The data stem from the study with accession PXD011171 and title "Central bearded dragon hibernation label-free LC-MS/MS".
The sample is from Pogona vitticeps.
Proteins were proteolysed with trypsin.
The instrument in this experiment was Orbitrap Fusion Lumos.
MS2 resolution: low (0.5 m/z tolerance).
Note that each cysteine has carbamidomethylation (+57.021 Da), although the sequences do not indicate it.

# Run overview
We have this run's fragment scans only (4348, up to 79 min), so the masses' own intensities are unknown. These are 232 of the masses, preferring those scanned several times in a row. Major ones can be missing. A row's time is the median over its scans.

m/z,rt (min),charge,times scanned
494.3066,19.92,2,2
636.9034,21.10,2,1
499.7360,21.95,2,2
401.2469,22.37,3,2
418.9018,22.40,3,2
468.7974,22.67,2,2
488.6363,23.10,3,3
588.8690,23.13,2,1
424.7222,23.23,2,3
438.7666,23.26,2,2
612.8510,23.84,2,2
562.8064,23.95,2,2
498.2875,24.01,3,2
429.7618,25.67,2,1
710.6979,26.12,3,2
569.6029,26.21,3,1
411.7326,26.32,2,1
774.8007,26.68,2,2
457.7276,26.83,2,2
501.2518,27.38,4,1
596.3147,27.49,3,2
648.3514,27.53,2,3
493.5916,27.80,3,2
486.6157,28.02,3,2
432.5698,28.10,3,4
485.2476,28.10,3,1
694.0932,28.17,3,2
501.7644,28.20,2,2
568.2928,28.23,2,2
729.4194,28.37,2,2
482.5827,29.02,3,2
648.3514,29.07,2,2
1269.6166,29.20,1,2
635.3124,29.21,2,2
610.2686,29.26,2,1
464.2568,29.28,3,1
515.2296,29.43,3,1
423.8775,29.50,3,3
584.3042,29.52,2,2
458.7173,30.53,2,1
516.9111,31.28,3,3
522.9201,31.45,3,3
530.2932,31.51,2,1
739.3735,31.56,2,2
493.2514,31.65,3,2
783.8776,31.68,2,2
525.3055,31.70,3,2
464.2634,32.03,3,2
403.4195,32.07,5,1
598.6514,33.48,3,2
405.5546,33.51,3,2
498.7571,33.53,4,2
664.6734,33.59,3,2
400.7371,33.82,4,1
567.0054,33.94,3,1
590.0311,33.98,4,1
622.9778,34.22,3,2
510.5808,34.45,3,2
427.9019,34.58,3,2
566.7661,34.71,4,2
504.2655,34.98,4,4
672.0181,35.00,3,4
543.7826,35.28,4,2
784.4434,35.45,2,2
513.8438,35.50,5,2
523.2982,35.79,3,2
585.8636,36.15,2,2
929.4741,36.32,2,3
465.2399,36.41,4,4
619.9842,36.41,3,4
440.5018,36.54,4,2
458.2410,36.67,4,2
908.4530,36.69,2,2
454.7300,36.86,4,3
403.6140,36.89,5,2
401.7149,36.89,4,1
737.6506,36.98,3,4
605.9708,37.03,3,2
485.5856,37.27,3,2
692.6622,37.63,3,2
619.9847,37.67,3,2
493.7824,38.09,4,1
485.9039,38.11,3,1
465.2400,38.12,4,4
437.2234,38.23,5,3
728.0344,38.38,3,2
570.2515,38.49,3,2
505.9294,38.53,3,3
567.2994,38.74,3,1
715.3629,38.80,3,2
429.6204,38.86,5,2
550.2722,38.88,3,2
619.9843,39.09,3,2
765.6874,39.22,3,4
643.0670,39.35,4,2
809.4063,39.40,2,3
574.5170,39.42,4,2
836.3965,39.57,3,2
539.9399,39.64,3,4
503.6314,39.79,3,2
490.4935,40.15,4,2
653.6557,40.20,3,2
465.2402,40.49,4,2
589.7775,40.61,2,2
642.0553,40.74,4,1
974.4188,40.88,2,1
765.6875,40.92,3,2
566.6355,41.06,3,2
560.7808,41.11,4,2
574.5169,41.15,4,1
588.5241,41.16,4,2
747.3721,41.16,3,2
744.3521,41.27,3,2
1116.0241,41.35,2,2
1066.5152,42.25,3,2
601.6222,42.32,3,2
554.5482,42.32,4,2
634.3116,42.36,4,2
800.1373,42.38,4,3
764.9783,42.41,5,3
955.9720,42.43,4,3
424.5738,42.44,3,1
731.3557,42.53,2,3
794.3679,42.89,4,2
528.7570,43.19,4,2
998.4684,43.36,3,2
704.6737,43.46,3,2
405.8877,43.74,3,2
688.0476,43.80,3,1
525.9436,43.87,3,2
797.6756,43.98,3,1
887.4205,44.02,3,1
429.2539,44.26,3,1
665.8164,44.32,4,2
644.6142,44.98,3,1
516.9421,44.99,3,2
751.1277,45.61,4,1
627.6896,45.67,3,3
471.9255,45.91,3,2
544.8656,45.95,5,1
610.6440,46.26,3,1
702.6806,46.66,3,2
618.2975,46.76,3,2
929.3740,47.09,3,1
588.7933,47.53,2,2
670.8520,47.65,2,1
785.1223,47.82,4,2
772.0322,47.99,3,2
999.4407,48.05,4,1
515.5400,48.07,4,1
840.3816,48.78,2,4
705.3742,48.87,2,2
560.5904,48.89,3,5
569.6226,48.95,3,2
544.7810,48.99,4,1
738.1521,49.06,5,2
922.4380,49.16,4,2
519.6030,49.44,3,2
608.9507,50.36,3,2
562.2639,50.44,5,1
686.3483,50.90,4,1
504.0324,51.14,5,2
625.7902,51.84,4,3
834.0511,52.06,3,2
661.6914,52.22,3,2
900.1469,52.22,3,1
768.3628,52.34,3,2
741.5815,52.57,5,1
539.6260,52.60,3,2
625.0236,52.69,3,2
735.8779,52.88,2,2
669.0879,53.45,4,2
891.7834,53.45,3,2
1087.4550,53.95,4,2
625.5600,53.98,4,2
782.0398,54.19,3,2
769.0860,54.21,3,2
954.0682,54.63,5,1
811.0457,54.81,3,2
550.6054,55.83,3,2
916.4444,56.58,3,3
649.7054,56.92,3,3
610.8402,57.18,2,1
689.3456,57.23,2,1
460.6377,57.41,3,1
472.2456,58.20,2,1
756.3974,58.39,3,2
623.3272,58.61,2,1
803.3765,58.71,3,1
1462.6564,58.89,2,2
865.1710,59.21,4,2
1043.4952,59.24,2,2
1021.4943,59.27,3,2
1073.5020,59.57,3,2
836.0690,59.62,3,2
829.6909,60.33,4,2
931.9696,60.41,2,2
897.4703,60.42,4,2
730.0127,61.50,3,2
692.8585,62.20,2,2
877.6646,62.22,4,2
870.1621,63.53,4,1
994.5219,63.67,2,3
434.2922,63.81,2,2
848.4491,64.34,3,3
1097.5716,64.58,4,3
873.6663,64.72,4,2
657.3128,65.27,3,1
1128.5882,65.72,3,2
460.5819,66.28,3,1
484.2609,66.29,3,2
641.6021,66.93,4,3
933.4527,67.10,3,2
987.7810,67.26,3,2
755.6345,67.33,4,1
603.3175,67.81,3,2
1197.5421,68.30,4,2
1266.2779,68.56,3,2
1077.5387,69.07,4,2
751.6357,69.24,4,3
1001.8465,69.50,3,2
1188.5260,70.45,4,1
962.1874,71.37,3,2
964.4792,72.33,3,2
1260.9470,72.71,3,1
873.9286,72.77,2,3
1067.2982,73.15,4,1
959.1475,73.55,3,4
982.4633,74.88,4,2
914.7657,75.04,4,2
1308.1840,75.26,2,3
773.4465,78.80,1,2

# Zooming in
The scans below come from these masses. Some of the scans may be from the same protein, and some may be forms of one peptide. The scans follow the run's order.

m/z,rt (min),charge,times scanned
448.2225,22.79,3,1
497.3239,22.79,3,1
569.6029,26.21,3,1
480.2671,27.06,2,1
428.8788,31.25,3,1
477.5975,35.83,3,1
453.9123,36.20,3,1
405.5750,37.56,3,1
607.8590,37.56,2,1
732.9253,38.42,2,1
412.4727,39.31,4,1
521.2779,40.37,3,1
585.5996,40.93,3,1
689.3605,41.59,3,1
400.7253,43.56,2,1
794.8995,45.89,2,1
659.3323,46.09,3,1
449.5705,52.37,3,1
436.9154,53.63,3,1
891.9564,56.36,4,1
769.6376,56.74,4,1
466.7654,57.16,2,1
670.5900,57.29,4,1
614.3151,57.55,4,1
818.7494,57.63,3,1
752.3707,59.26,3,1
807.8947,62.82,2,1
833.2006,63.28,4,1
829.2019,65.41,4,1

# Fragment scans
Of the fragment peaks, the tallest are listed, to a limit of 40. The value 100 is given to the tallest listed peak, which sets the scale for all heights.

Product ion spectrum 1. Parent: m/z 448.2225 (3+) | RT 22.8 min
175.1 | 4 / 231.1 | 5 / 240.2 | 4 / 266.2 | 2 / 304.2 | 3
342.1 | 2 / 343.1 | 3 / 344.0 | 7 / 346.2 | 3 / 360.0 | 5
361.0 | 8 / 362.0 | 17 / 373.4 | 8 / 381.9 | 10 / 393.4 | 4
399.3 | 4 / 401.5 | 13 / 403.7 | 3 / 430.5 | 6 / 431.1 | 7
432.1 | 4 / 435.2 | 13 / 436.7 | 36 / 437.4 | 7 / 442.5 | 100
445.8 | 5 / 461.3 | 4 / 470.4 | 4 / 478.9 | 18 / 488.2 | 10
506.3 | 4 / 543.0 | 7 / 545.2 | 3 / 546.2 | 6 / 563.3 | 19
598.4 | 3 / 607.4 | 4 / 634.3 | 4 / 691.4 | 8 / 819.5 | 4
Best candidate: EEKHQKQMER - 0.99
From: Moesin (MSN, A0ABM5EVX4)
Peaks accounted for: 175.1: y1, 304.2: y2, 346.2: y5²⁺, 381.9: b6-H2O²⁺, 401.5: y6-H2O²⁺ or y6-NH3²⁺, 435.2: y3, 442.5: precursor-H2O³⁺, 478.9: y7²⁺, 506.3: b4-H2O, 543.0: y8²⁺, 545.2: y4-H2O, 546.2: y4-NH3, 563.3: y4, 607.4: y9²⁺, 634.3: b5-H2O, 691.4: y5, 819.5: y6

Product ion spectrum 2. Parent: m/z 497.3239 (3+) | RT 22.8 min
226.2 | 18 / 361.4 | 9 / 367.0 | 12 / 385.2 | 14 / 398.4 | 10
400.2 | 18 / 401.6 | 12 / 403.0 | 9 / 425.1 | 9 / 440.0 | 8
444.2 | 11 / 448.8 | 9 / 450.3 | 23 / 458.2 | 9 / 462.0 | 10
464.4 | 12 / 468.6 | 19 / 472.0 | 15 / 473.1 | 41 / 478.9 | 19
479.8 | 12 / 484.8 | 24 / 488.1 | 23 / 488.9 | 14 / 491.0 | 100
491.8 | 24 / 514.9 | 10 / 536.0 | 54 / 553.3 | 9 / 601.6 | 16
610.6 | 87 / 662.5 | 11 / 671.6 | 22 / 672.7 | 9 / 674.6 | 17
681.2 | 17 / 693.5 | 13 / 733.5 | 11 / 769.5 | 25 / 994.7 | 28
Best candidate: AAKPKPKPKTPKAK - 0.90
From: Histone H1.2-like (LOC110088264, A0A6J0V3M5)
Peaks accounted for: 361.4: b7²⁺, 385.2: y7²⁺, 425.1: b12³⁺ or y4-H2O, 450.3: y12³⁺, 610.6: y11²⁺, 674.6: y12²⁺, 769.5: y7, 994.7: y9

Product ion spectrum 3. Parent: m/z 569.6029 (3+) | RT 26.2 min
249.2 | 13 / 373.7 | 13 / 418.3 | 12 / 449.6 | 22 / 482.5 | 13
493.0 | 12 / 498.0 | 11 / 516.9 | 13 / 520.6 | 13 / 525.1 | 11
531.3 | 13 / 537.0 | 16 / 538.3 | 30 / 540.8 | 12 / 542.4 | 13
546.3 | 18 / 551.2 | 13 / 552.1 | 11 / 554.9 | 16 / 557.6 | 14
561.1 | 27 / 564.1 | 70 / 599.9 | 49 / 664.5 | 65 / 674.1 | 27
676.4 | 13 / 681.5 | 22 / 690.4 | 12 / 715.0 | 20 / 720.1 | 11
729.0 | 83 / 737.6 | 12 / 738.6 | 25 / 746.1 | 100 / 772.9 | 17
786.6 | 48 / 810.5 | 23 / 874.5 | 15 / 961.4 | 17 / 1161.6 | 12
Best candidate: SEEQRTTEAEKNER - 0.90
From: Moesin (MSN, A0ABM5EVX4)
Peaks accounted for: 373.7: y6²⁺, 418.3: y3, 516.9: b9²⁺, 540.8: y13³⁺, 546.3: y4, 681.5: y11²⁺, 746.1: y12²⁺, 810.5: y13²⁺, 961.4: b8, 1161.6: b10

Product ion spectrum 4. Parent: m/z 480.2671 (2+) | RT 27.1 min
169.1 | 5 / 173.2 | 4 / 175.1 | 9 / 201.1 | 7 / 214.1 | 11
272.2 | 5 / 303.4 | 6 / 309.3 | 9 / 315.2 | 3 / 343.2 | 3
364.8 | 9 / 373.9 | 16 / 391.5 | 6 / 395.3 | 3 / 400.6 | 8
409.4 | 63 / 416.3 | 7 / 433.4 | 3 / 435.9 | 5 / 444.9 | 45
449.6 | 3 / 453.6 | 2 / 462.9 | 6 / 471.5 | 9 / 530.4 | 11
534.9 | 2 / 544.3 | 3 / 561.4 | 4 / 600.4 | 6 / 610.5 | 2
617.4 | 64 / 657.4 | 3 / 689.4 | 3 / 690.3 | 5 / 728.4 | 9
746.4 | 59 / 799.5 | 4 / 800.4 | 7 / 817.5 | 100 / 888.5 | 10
Best candidate: AAAESNLKR - 0.99
From: Aldehyde dehydrogenase, mitochondrial (ALDH2, A0ABM5F359)
Peaks accounted for: 175.1: y1, 214.1: b3, 303.4: y2, 309.3: y5²⁺, 315.2: a4, 343.2: b4, 364.8: y6-H2O²⁺, 373.9: y6²⁺, 409.4: y7²⁺, 416.3: y3, 444.9: y8²⁺, 471.5: precursor-H2O²⁺, 530.4: y4, 544.3: b6, 600.4: y5-NH3, 617.4: y5, 657.4: b7, 728.4: y6-H2O, 746.4: y6, 799.5: y7-H2O, 800.4: y7-NH3, 817.5: y7, 888.5: y8

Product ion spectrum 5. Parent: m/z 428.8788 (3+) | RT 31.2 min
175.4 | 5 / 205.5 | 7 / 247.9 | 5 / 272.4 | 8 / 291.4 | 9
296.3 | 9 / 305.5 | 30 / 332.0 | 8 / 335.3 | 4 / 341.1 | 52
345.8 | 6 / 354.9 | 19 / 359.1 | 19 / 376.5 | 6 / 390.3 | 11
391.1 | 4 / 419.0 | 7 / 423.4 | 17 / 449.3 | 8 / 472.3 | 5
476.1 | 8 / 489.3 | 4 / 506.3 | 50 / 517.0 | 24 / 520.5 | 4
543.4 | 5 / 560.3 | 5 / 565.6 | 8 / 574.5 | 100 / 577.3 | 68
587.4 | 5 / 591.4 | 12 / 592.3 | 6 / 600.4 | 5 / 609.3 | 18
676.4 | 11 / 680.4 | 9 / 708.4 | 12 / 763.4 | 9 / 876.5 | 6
Best candidate: HDRLSVAGNCR - 0.99
From: NADH-ubiquinone oxidoreductase 75 kDa subunit, mitochondrial (NDUFS1, A0ABM5EMY0)
Peaks accounted for: 296.3: b5-H2O²⁺, 305.5: b5²⁺, 335.3: y2, 345.8: b6-H2O²⁺, 354.9: b6²⁺, 390.3: b7²⁺, 419.0: b8²⁺, 449.3: y3, 476.1: b9²⁺, 489.3: y4-NH3, 506.3: y4, 517.0: y9²⁺, 560.3: y5-NH3, 565.6: y10-H2O²⁺, 574.5: y10²⁺, 577.3: y5, 591.4: b5-H2O, 609.3: b5, 676.4: y6, 680.4: a6, 708.4: b6, 763.4: y7, 876.5: y8

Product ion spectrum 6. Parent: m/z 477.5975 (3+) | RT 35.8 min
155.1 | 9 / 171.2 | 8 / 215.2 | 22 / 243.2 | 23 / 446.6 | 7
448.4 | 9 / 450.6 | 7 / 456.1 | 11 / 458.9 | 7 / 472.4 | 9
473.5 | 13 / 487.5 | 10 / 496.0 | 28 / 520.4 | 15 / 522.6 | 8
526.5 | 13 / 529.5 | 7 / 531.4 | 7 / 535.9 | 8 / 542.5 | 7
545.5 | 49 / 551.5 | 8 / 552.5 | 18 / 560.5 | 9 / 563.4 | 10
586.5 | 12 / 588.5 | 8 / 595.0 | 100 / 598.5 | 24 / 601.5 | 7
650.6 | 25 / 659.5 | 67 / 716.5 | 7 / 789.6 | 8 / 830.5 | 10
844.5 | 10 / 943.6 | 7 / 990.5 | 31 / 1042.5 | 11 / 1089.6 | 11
Best candidate: IEVVCNDRLGKK - 0.99
From: Ubiquitin-like protein 5 (UBL5, A0A6J0SIG2)
Peaks accounted for: 215.2: a2, 243.2: b2, 496.0: y8²⁺, 545.5: y9²⁺, 595.0: y10²⁺, 601.5: y5, 650.6: y11-H2O²⁺, 659.5: y11²⁺, 716.5: y6, 830.5: y7, 990.5: y8, 1089.6: y9

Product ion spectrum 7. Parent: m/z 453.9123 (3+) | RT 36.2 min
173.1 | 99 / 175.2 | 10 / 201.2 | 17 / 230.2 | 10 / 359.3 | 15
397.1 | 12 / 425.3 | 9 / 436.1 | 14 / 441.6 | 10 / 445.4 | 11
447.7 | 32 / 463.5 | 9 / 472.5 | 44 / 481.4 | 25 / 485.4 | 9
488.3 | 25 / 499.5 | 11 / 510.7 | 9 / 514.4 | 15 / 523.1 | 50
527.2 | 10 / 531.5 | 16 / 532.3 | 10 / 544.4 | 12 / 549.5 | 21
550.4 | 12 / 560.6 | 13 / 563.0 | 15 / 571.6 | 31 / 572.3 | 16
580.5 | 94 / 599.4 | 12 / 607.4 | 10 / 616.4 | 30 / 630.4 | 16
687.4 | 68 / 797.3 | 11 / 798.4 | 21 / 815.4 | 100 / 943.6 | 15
Best candidate: TVDTKQAQELAR - 0.99
From: small monomeric GTPase (LOC110078528, A0A6J0TJK8)
Peaks accounted for: 173.1: a2, 175.2: y1, 201.2: b2, 359.3: y3, 463.5: y8-H2O²⁺, 472.5: y8²⁺, 488.3: y4, 523.1: y9²⁺, 580.5: y10²⁺, 616.4: y5, 687.4: y6, 798.4: y7-NH3, 815.4: y7, 943.6: y8

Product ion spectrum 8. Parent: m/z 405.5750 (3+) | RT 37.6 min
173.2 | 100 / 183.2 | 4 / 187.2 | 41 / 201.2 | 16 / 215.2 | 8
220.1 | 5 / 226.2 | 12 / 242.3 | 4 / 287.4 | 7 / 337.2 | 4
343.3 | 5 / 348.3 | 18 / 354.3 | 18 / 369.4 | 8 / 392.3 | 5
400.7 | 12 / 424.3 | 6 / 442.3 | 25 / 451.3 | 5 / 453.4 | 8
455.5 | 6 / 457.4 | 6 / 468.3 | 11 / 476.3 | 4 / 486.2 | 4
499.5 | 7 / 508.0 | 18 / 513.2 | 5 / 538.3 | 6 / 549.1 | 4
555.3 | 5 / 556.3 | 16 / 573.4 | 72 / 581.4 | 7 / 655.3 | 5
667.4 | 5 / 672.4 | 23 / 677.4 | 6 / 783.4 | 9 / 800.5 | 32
Best candidate: TVTIKVPQKNS - 0.99
From: Aldehyde dehydrogenase, mitochondrial (ALDH2, A0ABM5F359)
Peaks accounted for: 173.2: a2, 183.2: b2-H2O, 201.2: b2, 220.1: y2, 287.4: y5²⁺, 348.3: y3, 400.7: y7²⁺, 457.4: y8²⁺, 476.3: y4, 508.0: y9²⁺, 556.3: y5-NH3, 573.4: y5, 655.3: y6-NH3, 672.4: y6, 783.4: y7-NH3, 800.5: y7

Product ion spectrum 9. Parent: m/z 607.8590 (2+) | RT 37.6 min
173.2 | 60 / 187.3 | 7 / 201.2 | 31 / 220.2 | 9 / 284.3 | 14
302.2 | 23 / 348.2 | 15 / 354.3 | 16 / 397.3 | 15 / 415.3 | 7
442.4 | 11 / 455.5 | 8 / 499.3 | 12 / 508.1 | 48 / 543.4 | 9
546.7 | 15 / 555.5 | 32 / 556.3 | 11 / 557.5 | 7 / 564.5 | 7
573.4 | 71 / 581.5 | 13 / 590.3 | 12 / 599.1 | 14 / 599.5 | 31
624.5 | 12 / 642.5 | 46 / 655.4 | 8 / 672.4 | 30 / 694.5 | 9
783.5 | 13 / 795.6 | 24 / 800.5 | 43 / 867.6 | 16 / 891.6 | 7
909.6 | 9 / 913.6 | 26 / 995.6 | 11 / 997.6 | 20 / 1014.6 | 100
The same neutral mass as scan 8, at another charge and at about the same time. Recurring here: scan 8's b2, y2, y3, y5, y6, y7 and y9²⁺.
Best candidate: TVTIKVPQKNS - 0.99
From: Aldehyde dehydrogenase, mitochondrial (ALDH2, A0ABM5F359)
Peaks accounted for: 173.2: a2, 201.2: b2, 220.2: y2, 284.3: b3-H2O, 302.2: b3, 348.2: y3, 397.3: b4-H2O, 415.3: b4, 508.1: y9²⁺, 543.4: b5, 555.5: b10²⁺, 573.4: y5, 599.1: precursor-H2O²⁺, 624.5: b6-H2O, 642.5: b6, 655.4: y6-NH3, 672.4: y6, 783.5: y7-NH3, 800.5: y7, 867.6: b8, 913.6: y8, 995.6: b9, 997.6: y9-NH3, 1014.6: y9

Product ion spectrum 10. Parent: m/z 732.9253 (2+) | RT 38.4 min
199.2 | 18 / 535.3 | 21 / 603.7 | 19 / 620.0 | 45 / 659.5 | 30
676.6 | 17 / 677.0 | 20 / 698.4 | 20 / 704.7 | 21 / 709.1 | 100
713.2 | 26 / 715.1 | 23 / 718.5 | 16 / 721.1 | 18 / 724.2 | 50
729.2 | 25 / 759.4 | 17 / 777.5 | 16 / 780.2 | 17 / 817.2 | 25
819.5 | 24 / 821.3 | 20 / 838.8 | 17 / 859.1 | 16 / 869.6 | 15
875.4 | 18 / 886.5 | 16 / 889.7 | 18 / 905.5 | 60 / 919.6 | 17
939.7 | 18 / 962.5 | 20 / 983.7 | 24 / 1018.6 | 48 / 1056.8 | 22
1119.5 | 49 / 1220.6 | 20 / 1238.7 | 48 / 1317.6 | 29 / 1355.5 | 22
Best candidate: ILGYISTGKKEGAK - 0.90
From: Aldehyde dehydrogenase, mitochondrial (ALDH2, A0ABM5F359)
Peaks accounted for: 199.2: a2, 620.0: y12²⁺, 676.6: y13²⁺, 724.2: precursor-H2O²⁺, 777.5: a8, 905.5: y9, 1018.6: y10, 1238.7: y12

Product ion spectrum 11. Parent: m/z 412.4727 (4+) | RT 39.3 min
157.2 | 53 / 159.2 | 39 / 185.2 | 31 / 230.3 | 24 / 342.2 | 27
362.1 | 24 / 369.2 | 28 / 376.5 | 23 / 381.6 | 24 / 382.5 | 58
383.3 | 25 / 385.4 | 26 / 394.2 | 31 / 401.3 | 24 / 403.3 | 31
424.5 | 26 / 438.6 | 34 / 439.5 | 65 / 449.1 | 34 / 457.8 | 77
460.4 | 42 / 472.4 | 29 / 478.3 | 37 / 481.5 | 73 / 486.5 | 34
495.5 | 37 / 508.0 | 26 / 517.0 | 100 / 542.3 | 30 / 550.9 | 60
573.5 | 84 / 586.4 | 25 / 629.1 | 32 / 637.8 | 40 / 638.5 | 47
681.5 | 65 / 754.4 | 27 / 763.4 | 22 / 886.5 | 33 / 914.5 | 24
Best candidate: ALTSELANARDETKK - 0.99
From: Moesin (MSN, A0ABM5EVX4)
Peaks accounted for: 157.2: a2, 185.2: b2, 376.5: y3, 424.5: y7²⁺, 472.4: y8-H2O²⁺, 481.5: y8²⁺, 508.0: y9-H2O²⁺, 517.0: y9²⁺, 573.5: y10²⁺, 637.8: y11²⁺, 681.5: y12²⁺

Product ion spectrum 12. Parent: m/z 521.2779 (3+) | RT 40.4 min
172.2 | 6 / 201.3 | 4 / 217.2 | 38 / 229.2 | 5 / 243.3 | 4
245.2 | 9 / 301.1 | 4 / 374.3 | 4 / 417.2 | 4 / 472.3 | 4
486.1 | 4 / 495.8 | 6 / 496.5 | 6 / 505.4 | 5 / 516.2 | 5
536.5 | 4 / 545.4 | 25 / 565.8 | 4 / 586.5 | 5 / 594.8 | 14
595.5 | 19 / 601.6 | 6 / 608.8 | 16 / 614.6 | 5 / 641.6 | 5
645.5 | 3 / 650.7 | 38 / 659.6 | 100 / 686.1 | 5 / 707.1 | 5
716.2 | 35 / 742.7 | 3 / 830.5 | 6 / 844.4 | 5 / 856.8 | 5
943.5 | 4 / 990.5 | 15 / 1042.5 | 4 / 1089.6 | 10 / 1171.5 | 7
Compared with scan 6, this peptide measures about 131.04 Da heavier. Recurring here: that scan's y5, y7, y8, y8²⁺, y9, y9²⁺, y10²⁺ and y11²⁺. Shifted by that mass: that scan's b2 to 374.3 (b3 here).
Best candidate: MIEVVCNDRLGKK - 0.99
From: Ubiquitin-like protein 5 (UBL5, A0A6J0SIG2)
Peaks accounted for: 217.2: a2, 245.2: b2, 374.3: b3, 495.8: y8²⁺, 536.5: y9-H2O²⁺, 545.4: y9²⁺, 594.8: y10²⁺, 601.6: y5, 659.6: y11²⁺, 707.1: y12-H2O²⁺, 716.2: y12²⁺, 830.5: y7, 943.5: b8-H2O, 990.5: y8, 1089.6: y9

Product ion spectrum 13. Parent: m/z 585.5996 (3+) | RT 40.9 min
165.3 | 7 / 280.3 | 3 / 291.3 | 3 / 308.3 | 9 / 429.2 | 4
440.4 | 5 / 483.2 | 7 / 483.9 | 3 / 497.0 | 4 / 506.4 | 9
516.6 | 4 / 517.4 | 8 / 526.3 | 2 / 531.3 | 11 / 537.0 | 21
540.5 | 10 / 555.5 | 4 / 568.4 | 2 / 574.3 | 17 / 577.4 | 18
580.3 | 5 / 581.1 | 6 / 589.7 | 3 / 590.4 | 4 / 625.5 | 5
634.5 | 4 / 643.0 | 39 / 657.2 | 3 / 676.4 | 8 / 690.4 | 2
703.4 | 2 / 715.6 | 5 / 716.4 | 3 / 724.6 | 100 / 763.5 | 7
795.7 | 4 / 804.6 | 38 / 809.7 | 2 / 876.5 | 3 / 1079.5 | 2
Compared with scan 5, the neutral mass is about 470.16 Da heavier. Recurring here: that scan's y4, y5, y6, y7, y8 and y10²⁺. Shifted by that mass, divided by the ion's charge: scan 5's b5 to 1079.5 (b8 here), b5²⁺ to 540.5 (b8²⁺ here), b7²⁺ to 625.5 (b10²⁺ here).
Best candidate: FCYHDRLSVAGNCR - 0.99
From: NADH-ubiquinone oxidoreductase 75 kDa subunit, mitochondrial (NDUFS1, A0ABM5EMY0)
Peaks accounted for: 280.3: a2, 308.3: b2, 440.4: b6²⁺, 497.0: b7²⁺, 506.4: y4, 531.3: b8-H2O²⁺ or y13-NH3³⁺, 537.0: y13³⁺, 540.5: b8²⁺, 574.3: y10²⁺, 577.4: y5, 625.5: b10²⁺, 643.0: y11²⁺, 676.4: y6, 724.6: y12²⁺, 763.5: y7, 804.6: y13²⁺, 876.5: y8, 1079.5: b8

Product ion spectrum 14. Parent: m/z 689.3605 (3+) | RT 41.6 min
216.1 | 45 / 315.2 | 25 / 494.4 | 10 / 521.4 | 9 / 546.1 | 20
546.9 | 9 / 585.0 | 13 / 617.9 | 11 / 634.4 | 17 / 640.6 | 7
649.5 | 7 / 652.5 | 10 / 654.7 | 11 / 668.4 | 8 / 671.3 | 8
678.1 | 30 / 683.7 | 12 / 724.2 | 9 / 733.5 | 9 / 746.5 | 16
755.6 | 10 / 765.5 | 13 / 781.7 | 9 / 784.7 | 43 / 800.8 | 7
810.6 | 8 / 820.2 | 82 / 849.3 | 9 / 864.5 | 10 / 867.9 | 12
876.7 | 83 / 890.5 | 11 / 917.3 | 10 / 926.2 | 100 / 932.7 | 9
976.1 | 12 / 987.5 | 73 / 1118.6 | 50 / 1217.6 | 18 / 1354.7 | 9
Best candidate: unassigned

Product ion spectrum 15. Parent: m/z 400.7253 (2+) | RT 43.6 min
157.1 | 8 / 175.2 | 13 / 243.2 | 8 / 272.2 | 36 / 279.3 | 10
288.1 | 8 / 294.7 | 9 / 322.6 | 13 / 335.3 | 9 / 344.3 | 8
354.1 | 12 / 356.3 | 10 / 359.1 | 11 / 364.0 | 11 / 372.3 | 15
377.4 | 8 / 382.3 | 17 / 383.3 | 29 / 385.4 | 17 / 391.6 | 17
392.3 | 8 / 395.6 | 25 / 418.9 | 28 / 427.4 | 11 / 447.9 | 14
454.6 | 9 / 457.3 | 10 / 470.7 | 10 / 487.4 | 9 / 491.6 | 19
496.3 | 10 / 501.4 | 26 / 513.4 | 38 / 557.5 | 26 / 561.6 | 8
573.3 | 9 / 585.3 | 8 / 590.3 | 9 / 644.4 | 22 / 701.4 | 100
Best candidate: VGMQIPR - 0.95
From: NADH-ubiquinone oxidoreductase 75 kDa subunit, mitochondrial (NDUFS1, A0ABM5EMY0)
Peaks accounted for: 157.1: b2, 175.2: y1, 272.2: y2, 288.1: b3, 385.4: y3, 496.3: y4-NH3, 513.4: y4, 644.4: y5, 701.4: y6

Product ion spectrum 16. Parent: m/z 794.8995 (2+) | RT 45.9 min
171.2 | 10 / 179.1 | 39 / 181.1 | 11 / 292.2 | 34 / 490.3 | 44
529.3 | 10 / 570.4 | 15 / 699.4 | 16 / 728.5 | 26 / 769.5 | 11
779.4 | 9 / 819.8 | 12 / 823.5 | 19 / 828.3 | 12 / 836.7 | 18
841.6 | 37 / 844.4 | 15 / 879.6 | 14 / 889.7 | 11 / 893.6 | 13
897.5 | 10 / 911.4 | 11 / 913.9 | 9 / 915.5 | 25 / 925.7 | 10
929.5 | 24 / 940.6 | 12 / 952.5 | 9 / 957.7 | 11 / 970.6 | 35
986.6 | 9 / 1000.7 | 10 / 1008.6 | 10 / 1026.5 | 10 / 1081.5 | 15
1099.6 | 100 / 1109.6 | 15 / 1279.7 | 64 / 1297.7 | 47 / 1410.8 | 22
Best candidate: AVTEGAKAIEEPTIC - 0.99
From: NADH-ubiquinone oxidoreductase 75 kDa subunit, mitochondrial (NDUFS1, A0ABM5EMY0)
Peaks accounted for: 171.2: b2, 179.1: y1, 292.2: y2, 490.3: y4, 529.3: b6, 728.5: b8, 823.5: b9-H2O, 841.6: b9, 952.5: b10-H2O, 970.6: b10, 1081.5: b11-H2O, 1099.6: b11, 1279.7: b13-H2O, 1297.7: b13, 1410.8: b14

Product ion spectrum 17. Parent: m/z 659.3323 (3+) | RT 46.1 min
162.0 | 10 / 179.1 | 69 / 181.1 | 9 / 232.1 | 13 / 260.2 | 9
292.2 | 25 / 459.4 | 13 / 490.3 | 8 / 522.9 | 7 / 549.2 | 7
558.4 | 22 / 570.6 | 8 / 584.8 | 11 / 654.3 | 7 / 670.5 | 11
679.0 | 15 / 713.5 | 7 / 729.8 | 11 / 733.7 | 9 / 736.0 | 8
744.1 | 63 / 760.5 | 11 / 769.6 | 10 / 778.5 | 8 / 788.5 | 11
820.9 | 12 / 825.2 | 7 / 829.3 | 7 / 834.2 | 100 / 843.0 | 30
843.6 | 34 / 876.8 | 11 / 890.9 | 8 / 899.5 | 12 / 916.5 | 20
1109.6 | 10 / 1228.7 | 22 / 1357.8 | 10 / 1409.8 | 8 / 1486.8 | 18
Against scan 16, the neutral mass is about 387.19 Da heavier. The peaks in common include scan 16's y1, y2 and y4. Moved by the same mass: that scan's b6 to 916.5 (b9 here), b9 to 1228.7 (b12 here), b10 to 1357.8 (b13 here), b11 to 1486.8 (b14 here).
Best candidate: CVKAVTEGAKAIEEPTIC - 0.99
From: NADH-ubiquinone oxidoreductase 75 kDa subunit, mitochondrial (NDUFS1, A0ABM5EMY0)
Peaks accounted for: 179.1: y1, 232.1: a2, 260.2: b2, 292.2: y2, 459.4: b4, 490.3: y4, 522.9: b10²⁺, 549.2: b11-H2O²⁺, 558.4: b5 or b11²⁺, 670.5: b13-H2O²⁺, 744.1: b14²⁺, 760.5: a7, 788.5: b7, 834.2: b16-H2O²⁺, 843.0: b16²⁺, 916.5: b9, 1228.7: b12, 1357.8: b13, 1486.8: b14

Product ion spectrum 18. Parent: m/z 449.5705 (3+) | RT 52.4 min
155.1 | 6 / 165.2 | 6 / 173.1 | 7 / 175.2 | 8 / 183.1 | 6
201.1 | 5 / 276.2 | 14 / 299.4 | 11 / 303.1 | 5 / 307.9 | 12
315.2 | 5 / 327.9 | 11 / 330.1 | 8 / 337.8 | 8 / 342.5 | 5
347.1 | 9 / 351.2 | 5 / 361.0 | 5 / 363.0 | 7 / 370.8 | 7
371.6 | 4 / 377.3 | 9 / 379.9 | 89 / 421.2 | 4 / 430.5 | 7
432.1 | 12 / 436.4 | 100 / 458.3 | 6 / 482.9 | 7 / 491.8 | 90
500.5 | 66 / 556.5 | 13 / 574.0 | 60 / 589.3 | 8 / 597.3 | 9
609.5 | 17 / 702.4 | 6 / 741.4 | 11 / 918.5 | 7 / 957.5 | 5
Best candidate: EAFQIGSPWRR - 0.99
From: Aldehyde dehydrogenase, mitochondrial (ALDH2, A0ABM5F359)
Peaks accounted for: 173.1: a2, 175.2: y1, 183.1: b2-H2O, 201.1: b2, 307.9: y4²⁺, 330.1: b3-H2O, 351.2: y5²⁺, 370.8: y6-H2O²⁺, 379.9: y6²⁺, 436.4: y7²⁺, 458.3: b4-H2O, 500.5: y8²⁺, 574.0: y9²⁺, 589.3: b5, 597.3: y4-NH3, 609.5: y10²⁺, 741.4: y6-NH3

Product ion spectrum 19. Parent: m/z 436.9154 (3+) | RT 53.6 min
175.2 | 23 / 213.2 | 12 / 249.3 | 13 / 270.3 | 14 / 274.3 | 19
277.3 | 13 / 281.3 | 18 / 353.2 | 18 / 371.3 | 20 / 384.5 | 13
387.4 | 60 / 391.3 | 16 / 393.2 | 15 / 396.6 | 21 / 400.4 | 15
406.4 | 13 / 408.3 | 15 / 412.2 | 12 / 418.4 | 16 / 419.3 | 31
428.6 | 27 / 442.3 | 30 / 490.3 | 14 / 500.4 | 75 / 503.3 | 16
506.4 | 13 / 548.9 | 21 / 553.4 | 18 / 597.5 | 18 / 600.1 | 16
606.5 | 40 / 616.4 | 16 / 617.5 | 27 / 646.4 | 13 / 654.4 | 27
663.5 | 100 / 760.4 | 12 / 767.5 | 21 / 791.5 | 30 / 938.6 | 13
Best candidate: DAALIAVAFYVR - 0.35
From: cardiolipin synthase (CMP-forming) (CRLS1, A0ABM5GNF3), if the peptide is right
Peaks accounted for: 175.2: y1, 274.3: y2, 353.2: b4-H2O, 371.3: b4, 419.3: y3-H2O, 597.5: y11²⁺, 654.4: b7, 938.6: y8

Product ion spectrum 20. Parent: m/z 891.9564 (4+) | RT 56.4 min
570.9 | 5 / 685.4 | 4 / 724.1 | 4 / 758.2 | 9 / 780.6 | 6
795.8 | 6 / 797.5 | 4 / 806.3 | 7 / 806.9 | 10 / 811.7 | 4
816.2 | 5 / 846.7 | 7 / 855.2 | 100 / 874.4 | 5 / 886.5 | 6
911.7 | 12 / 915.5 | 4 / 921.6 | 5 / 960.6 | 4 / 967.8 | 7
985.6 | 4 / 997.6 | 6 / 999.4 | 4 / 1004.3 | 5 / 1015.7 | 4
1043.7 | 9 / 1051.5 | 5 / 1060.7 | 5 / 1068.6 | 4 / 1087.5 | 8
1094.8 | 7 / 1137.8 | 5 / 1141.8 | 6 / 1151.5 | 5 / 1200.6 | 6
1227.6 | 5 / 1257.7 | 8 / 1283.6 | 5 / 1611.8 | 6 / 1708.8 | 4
Best candidate: ATKSPDEGAETPVYLALLPPGAEGPHGQYVSEKR - 0.90
From: carbonyl reductase (NADPH) (LOC110076832, A0A6J0TFR2)
Peaks accounted for: 758.2: y14²⁺, 780.6: b15²⁺, 855.2: y16²⁺, 911.7: y17²⁺, 1087.5: b11, 1141.8: y21²⁺, 1200.6: y10, 1257.7: y11, 1283.6: b13, 1611.8: y15, 1708.8: y16

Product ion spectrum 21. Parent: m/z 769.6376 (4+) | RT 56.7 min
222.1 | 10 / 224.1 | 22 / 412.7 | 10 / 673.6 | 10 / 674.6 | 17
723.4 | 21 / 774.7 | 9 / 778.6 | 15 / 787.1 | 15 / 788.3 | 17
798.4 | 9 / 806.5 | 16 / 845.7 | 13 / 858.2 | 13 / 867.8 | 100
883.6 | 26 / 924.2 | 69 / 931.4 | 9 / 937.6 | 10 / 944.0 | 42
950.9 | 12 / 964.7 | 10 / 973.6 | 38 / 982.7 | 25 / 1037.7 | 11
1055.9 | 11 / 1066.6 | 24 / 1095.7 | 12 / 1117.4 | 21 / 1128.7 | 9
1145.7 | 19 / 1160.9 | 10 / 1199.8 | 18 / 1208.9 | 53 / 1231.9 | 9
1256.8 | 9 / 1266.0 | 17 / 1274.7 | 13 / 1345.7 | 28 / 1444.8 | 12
Best candidate: TFPTVNPSTGEVICQVAEGDKADVDKAVK - 0.90
From: Aldehyde dehydrogenase, mitochondrial (ALDH2, A0ABM5F359)
Peaks accounted for: 673.6: y13²⁺, 787.1: y15²⁺, 806.5: y23³⁺, 858.2: y16-H2O²⁺, 973.6: y9, 1037.7: y19²⁺, 1128.7: y11-NH3, 1145.7: y11, 1199.8: y23-H2O²⁺, 1208.9: y23²⁺, 1256.8: y24-H2O²⁺ or y12-H2O, 1266.0: y24²⁺, 1274.7: y12, 1345.7: y13, 1444.8: y14

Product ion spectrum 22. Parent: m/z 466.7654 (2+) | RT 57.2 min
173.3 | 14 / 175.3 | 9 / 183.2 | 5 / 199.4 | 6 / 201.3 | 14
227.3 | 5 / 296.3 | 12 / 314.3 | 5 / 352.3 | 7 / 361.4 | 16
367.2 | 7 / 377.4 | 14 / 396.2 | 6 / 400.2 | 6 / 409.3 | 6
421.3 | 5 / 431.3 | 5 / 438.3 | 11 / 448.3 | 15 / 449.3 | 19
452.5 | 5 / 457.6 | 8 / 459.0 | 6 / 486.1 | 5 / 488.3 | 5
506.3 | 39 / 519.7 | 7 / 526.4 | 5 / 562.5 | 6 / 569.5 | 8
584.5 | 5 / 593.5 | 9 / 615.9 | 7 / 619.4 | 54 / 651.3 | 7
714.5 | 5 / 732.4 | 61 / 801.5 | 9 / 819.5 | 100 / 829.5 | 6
Best candidate: ISLLEMAR - 0.98
From: Moesin (MSN, A0ABM5EVX4)
Peaks accounted for: 173.3: a2, 175.3: y1, 183.2: b2-H2O, 201.3: b2, 296.3: b3-H2O, 314.3: b3, 377.4: y3, 409.3: b4-H2O, 488.3: y4-H2O, 506.3: y4, 619.4: y5, 714.5: y6-H2O, 732.4: y6, 801.5: y7-H2O, 819.5: y7

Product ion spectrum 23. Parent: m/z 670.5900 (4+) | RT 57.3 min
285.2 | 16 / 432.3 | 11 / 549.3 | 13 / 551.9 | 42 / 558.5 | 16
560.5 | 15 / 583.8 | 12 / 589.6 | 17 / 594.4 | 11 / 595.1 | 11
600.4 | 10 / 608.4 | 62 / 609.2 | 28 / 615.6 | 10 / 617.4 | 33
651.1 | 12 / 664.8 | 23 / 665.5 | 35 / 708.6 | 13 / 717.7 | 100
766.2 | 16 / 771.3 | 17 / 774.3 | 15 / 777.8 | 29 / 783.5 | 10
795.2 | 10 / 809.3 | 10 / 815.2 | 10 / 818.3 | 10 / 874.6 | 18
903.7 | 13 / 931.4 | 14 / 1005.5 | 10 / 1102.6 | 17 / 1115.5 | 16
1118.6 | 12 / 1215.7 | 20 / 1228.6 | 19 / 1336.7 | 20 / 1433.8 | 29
Best candidate: FHFQGPCGTTLPPALARHETELIS - 0.90
From: NAD-dependent protein deacylase sirtuin-5, mitochondrial (SIRT5, A0A6J0U4U5)
Peaks accounted for: 285.2: b2, 432.3: b3, 560.5: b4, 583.8: y16³⁺, 600.4: b5-NH3, 617.4: b5, 708.6: y13-H2O²⁺, 717.7: y13²⁺, 774.3: y14²⁺, 783.5: b21³⁺, 874.6: b7, 903.7: y17²⁺, 931.4: b8, 1228.6: b11-H2O, 1336.7: y12, 1433.8: y13

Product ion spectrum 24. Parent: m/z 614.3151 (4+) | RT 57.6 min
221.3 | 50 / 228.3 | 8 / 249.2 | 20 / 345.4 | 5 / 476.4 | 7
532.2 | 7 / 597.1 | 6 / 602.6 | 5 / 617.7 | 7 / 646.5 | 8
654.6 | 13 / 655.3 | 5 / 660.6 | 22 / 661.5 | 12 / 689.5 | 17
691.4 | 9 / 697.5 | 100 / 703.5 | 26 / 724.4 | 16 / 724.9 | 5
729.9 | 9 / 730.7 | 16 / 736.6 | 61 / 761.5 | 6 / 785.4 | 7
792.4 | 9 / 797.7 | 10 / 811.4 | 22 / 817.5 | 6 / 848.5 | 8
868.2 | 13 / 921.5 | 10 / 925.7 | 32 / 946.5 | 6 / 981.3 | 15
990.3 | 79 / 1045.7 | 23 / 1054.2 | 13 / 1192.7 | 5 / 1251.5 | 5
Best candidate: TFVQEDIYHEFVEKSVERAK - 0.99
From: Aldehyde dehydrogenase, mitochondrial (ALDH2, A0ABM5F359)
Peaks accounted for: 221.3: a2, 249.2: b2, 345.4: y6²⁺, 476.4: b4, 597.1: y10²⁺, 602.6: y5, 617.7: y15³⁺, 654.6: y16-H2O³⁺, 660.6: y16³⁺, 689.5: y6, 703.5: b6-NH3 or y17³⁺, 729.9: y12²⁺, 785.4: y19³⁺, 811.4: y13²⁺, 817.5: y7, 868.2: y14²⁺, 925.7: y15²⁺, 946.5: y8, 981.3: y16-H2O²⁺, 990.3: y16²⁺, 1045.7: y9, 1054.2: y17²⁺, 1192.7: y10

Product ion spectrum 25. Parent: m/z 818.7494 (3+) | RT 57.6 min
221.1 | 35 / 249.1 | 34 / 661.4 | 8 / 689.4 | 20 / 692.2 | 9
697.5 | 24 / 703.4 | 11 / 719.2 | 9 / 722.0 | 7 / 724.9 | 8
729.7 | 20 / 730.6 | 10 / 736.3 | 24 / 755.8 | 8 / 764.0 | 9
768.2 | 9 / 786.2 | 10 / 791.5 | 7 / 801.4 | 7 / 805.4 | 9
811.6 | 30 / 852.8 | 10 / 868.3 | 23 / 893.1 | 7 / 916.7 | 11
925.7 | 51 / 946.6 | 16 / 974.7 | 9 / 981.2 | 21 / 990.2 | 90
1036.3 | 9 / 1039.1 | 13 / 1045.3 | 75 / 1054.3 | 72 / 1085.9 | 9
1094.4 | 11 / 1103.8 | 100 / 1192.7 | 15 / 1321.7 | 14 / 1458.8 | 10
Same neutral mass as scan 24, at another charge and at about the same time. Recurring here: scan 24's y8, y10, y12²⁺, y13²⁺, y14²⁺, y15²⁺, y16²⁺ and y17²⁺.
Best candidate: TFVQEDIYHEFVEKSVERAK - 0.99
From: Aldehyde dehydrogenase, mitochondrial (ALDH2, A0ABM5F359)
Peaks accounted for: 221.1: a2, 249.1: b2, 661.4: y11²⁺, 689.4: y6, 692.2: a6, 703.4: b6-NH3 or y17³⁺, 729.7: y12²⁺, 736.3: y18³⁺, 805.4: a7, 811.6: y13²⁺, 868.3: y14²⁺, 916.7: y15-H2O²⁺, 925.7: y15²⁺, 946.6: y8, 981.2: y16-H2O²⁺, 990.2: y16²⁺, 1054.3: y17²⁺, 1103.8: y18²⁺, 1192.7: y10, 1321.7: y11, 1458.8: y12

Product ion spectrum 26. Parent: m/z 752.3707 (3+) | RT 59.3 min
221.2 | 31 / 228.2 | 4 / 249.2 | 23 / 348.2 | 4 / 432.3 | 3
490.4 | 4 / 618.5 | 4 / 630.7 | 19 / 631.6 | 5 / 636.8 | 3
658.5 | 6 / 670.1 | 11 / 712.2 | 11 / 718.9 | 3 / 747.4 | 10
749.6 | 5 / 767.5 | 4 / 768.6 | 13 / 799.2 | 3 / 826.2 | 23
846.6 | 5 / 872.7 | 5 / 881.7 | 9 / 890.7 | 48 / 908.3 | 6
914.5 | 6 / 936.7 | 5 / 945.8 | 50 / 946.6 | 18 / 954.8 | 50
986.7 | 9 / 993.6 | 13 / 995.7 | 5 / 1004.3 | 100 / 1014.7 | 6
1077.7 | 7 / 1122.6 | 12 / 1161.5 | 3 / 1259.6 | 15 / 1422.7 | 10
Against scan 25, this peptide measures about 199.14 Da lighter. The peaks in common include scan 25's b2. Moved by the same mass: that scan's y6 to 490.4 (y4 here), y8 to 747.4 (y6 here), y10 to 993.6 (y8 here), y11 to 1122.6 (y9 here), y12 to 1259.6 (y10 here).
Best candidate: TFVQEDIYHEFVEKSVER - 0.99
From: Aldehyde dehydrogenase, mitochondrial (ALDH2, A0ABM5F359)
Peaks accounted for: 221.2: a2, 249.2: b2, 348.2: b3, 490.4: y4, 618.5: y5, 630.7: y10²⁺ or y15-H2O³⁺, 636.8: y15³⁺, 670.1: y16³⁺, 712.2: y11²⁺, 718.9: y17³⁺, 747.4: y6, 768.6: y12²⁺, 826.2: y13²⁺, 846.6: y7, 881.7: y14-H2O²⁺, 890.7: y14²⁺, 954.8: y15²⁺, 993.6: y8, 1004.3: y16²⁺, 1077.7: y17²⁺, 1122.6: y9, 1259.6: y10, 1422.7: y11

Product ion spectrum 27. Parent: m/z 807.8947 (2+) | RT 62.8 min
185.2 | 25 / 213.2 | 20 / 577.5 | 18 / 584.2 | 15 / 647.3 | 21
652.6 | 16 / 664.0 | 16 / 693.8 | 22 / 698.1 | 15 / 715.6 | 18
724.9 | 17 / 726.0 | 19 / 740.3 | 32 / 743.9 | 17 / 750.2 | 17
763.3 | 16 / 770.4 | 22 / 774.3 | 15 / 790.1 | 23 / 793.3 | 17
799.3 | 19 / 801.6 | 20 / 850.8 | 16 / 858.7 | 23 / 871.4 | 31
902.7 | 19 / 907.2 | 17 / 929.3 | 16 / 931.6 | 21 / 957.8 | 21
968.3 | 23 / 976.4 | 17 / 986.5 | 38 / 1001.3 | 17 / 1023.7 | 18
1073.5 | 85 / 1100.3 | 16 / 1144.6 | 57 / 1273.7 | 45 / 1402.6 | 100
Best candidate: VIEEASDMYAFIAR - 0.99
From: Prolyl endopeptidase (PREP, A0A6J0SKL1)
Peaks accounted for: 185.2: a2, 213.2: b2, 577.5: y5, 740.3: y6, 871.4: y7, 986.5: y8, 1073.5: y9, 1144.6: y10, 1273.7: y11, 1402.6: y12

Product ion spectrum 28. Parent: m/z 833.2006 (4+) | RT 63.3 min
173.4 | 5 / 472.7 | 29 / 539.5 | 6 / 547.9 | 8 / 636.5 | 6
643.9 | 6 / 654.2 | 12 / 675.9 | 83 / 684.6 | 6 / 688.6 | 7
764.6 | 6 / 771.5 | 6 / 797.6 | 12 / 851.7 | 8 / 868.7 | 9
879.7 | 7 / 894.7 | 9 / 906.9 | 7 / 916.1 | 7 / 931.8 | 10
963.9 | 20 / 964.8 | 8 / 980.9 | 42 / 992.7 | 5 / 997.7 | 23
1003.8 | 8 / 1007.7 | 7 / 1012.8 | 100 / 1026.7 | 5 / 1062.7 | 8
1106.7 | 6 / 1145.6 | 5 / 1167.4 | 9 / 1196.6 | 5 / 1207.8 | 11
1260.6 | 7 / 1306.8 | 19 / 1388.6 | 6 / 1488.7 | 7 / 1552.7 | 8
Best candidate: TVNQKLLAEPLVPPQLTVKDFYM[+15.9949]TDPISR - 0.99
From: NADH-ubiquinone oxidoreductase 75 kDa subunit, mitochondrial (NDUFS1, A0ABM5EMY0)
Peaks accounted for: 547.9: b10²⁺, 654.2: b12²⁺, 684.6: b6, 688.6: y6, 797.6: b7, 851.7: y14²⁺, 868.7: b8, 997.7: b9, 1003.8: y17-H2O²⁺, 1012.8: y17²⁺, 1026.7: b19-H2O²⁺, 1145.6: y9, 1167.4: y20²⁺, 1207.8: b11, 1260.6: y10, 1306.8: b12, 1388.6: y11

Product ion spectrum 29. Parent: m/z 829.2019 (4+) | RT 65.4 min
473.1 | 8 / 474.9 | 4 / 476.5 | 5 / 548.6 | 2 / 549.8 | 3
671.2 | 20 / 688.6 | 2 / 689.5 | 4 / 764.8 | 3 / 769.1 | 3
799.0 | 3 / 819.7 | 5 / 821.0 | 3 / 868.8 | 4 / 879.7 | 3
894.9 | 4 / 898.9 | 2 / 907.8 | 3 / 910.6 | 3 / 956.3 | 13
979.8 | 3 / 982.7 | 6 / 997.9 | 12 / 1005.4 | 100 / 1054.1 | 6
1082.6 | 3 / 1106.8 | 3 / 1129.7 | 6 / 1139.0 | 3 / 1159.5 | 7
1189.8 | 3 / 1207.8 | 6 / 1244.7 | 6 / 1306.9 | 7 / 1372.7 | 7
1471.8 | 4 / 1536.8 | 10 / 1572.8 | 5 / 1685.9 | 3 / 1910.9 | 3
Against scan 28, the neutral mass is about 15.99 Da lighter. Shared peaks include that scan's b8, b9, b11, b12 and y6. Moved by the same mass, divided by the ion's charge: that scan's y9 to 1129.7, y10 to 1244.7, y11 to 1372.7, y20²⁺ to 1159.5.
Best candidate: TVNQKLLAEPLVPPQLTVKDFYMTDPISR - 0.99
From: NADH-ubiquinone oxidoreductase 75 kDa subunit, mitochondrial (NDUFS1, A0ABM5EMY0)
Peaks accounted for: 688.6: y6, 819.7: y7, 868.8: b8, 907.8: y15²⁺, 956.3: y16²⁺, 979.8: b9-H2O, 982.7: y8, 997.9: b9, 1054.1: y18²⁺, 1129.7: y9, 1159.5: y20²⁺, 1189.8: b11-H2O, 1207.8: b11, 1244.7: y10, 1306.9: b12, 1372.7: y11, 1471.8: y12, 1572.8: y13, 1685.9: y14, 1910.9: y16

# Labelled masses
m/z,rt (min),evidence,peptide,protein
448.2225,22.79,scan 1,EEKHQKQMER,MSN
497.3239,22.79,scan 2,AAKPKPKPKTPKAK,Histone H1.2-like (A0A6J0V3M5)
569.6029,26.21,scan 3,SEEQRTTEAEKNER,MSN
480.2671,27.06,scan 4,AAAESNLKR,ALDH2
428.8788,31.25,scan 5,HDRLSVAGNCR,NDUFS1
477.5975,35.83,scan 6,IEVVCNDRLGKK,UBL5
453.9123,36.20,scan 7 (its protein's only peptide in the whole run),TVDTKQAQELAR,small monomeric GTPase (A0A6J0TJK8) (rests on one peptide)
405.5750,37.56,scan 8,TVTIKVPQKNS,ALDH2
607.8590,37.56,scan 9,TVTIKVPQKNS,ALDH2
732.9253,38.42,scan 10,ILGYISTGKKEGAK,ALDH2
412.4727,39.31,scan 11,ALTSELANARDETKK,MSN
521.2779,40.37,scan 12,MIEVVCNDRLGKK,UBL5
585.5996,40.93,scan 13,FCYHDRLSVAGNCR,NDUFS1
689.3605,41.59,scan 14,unknown,-
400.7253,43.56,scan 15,VGMQIPR,NDUFS1
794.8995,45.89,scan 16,AVTEGAKAIEEPTIC,NDUFS1
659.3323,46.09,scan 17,CVKAVTEGAKAIEEPTIC,NDUFS1
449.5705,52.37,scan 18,EAFQIGSPWRR,ALDH2
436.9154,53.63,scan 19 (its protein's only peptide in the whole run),DAALIAVAFYVR (only a guess),"CRLS1, if the peptide is right (rests on one peptide)"
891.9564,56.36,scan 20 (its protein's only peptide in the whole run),ATKSPDEGAETPVYLALLPPGAEGPHGQYVSEKR,carbonyl reductase (NADPH) (A0A6J0TFR2) (rests on one peptide)
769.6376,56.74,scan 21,TFPTVNPSTGEVICQVAEGDKADVDKAVK,ALDH2
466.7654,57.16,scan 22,ISLLEMAR,MSN
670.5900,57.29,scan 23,FHFQGPCGTTLPPALARHETELIS,SIRT5
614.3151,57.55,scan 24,TFVQEDIYHEFVEKSVERAK,ALDH2
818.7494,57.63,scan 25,TFVQEDIYHEFVEKSVERAK,ALDH2
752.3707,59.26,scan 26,TFVQEDIYHEFVEKSVER,ALDH2
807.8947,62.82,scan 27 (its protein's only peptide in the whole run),VIEEASDMYAFIAR,PREP (rests on one peptide)
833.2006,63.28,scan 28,TVNQKLLAEPLVPPQLTVKDFYM[+15.9949]TDPISR,NDUFS1
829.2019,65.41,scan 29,TVNQKLLAEPLVPPQLTVKDFYMTDPISR,NDUFS1

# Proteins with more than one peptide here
- Scans 1, 3, 11 and 22: 4 peptides of Moesin (MSN, A0ABM5EVX4). These scans cover residues 311-320, 428-435, 507-520 and 527-541 of its 580 residues.
- Scans 4, 8, 9, 10, 18, 21, 24, 25 and 26: 7 peptides of Aldehyde dehydrogenase, mitochondrial (ALDH2, A0ABM5F359). These scans cover residues 57-85, 89-99, 277-285, 329-348, 374-387 and 511-521 of its 521 residues.
- Scans 5, 13, 15, 16, 17, 28 and 29: 6 peptides of NADH-ubiquinone oxidoreductase 75 kDa subunit, mitochondrial (NDUFS1, A0ABM5EMY0). These scans cover residues 57-77, 675-703 and 711-728 of its 728 residues.
- Scans 6 and 12: 2 peptides of Ubiquitin-like protein 5 (UBL5, A0A6J0SIG2). These scans cover residues 1-13 of its 73 residues.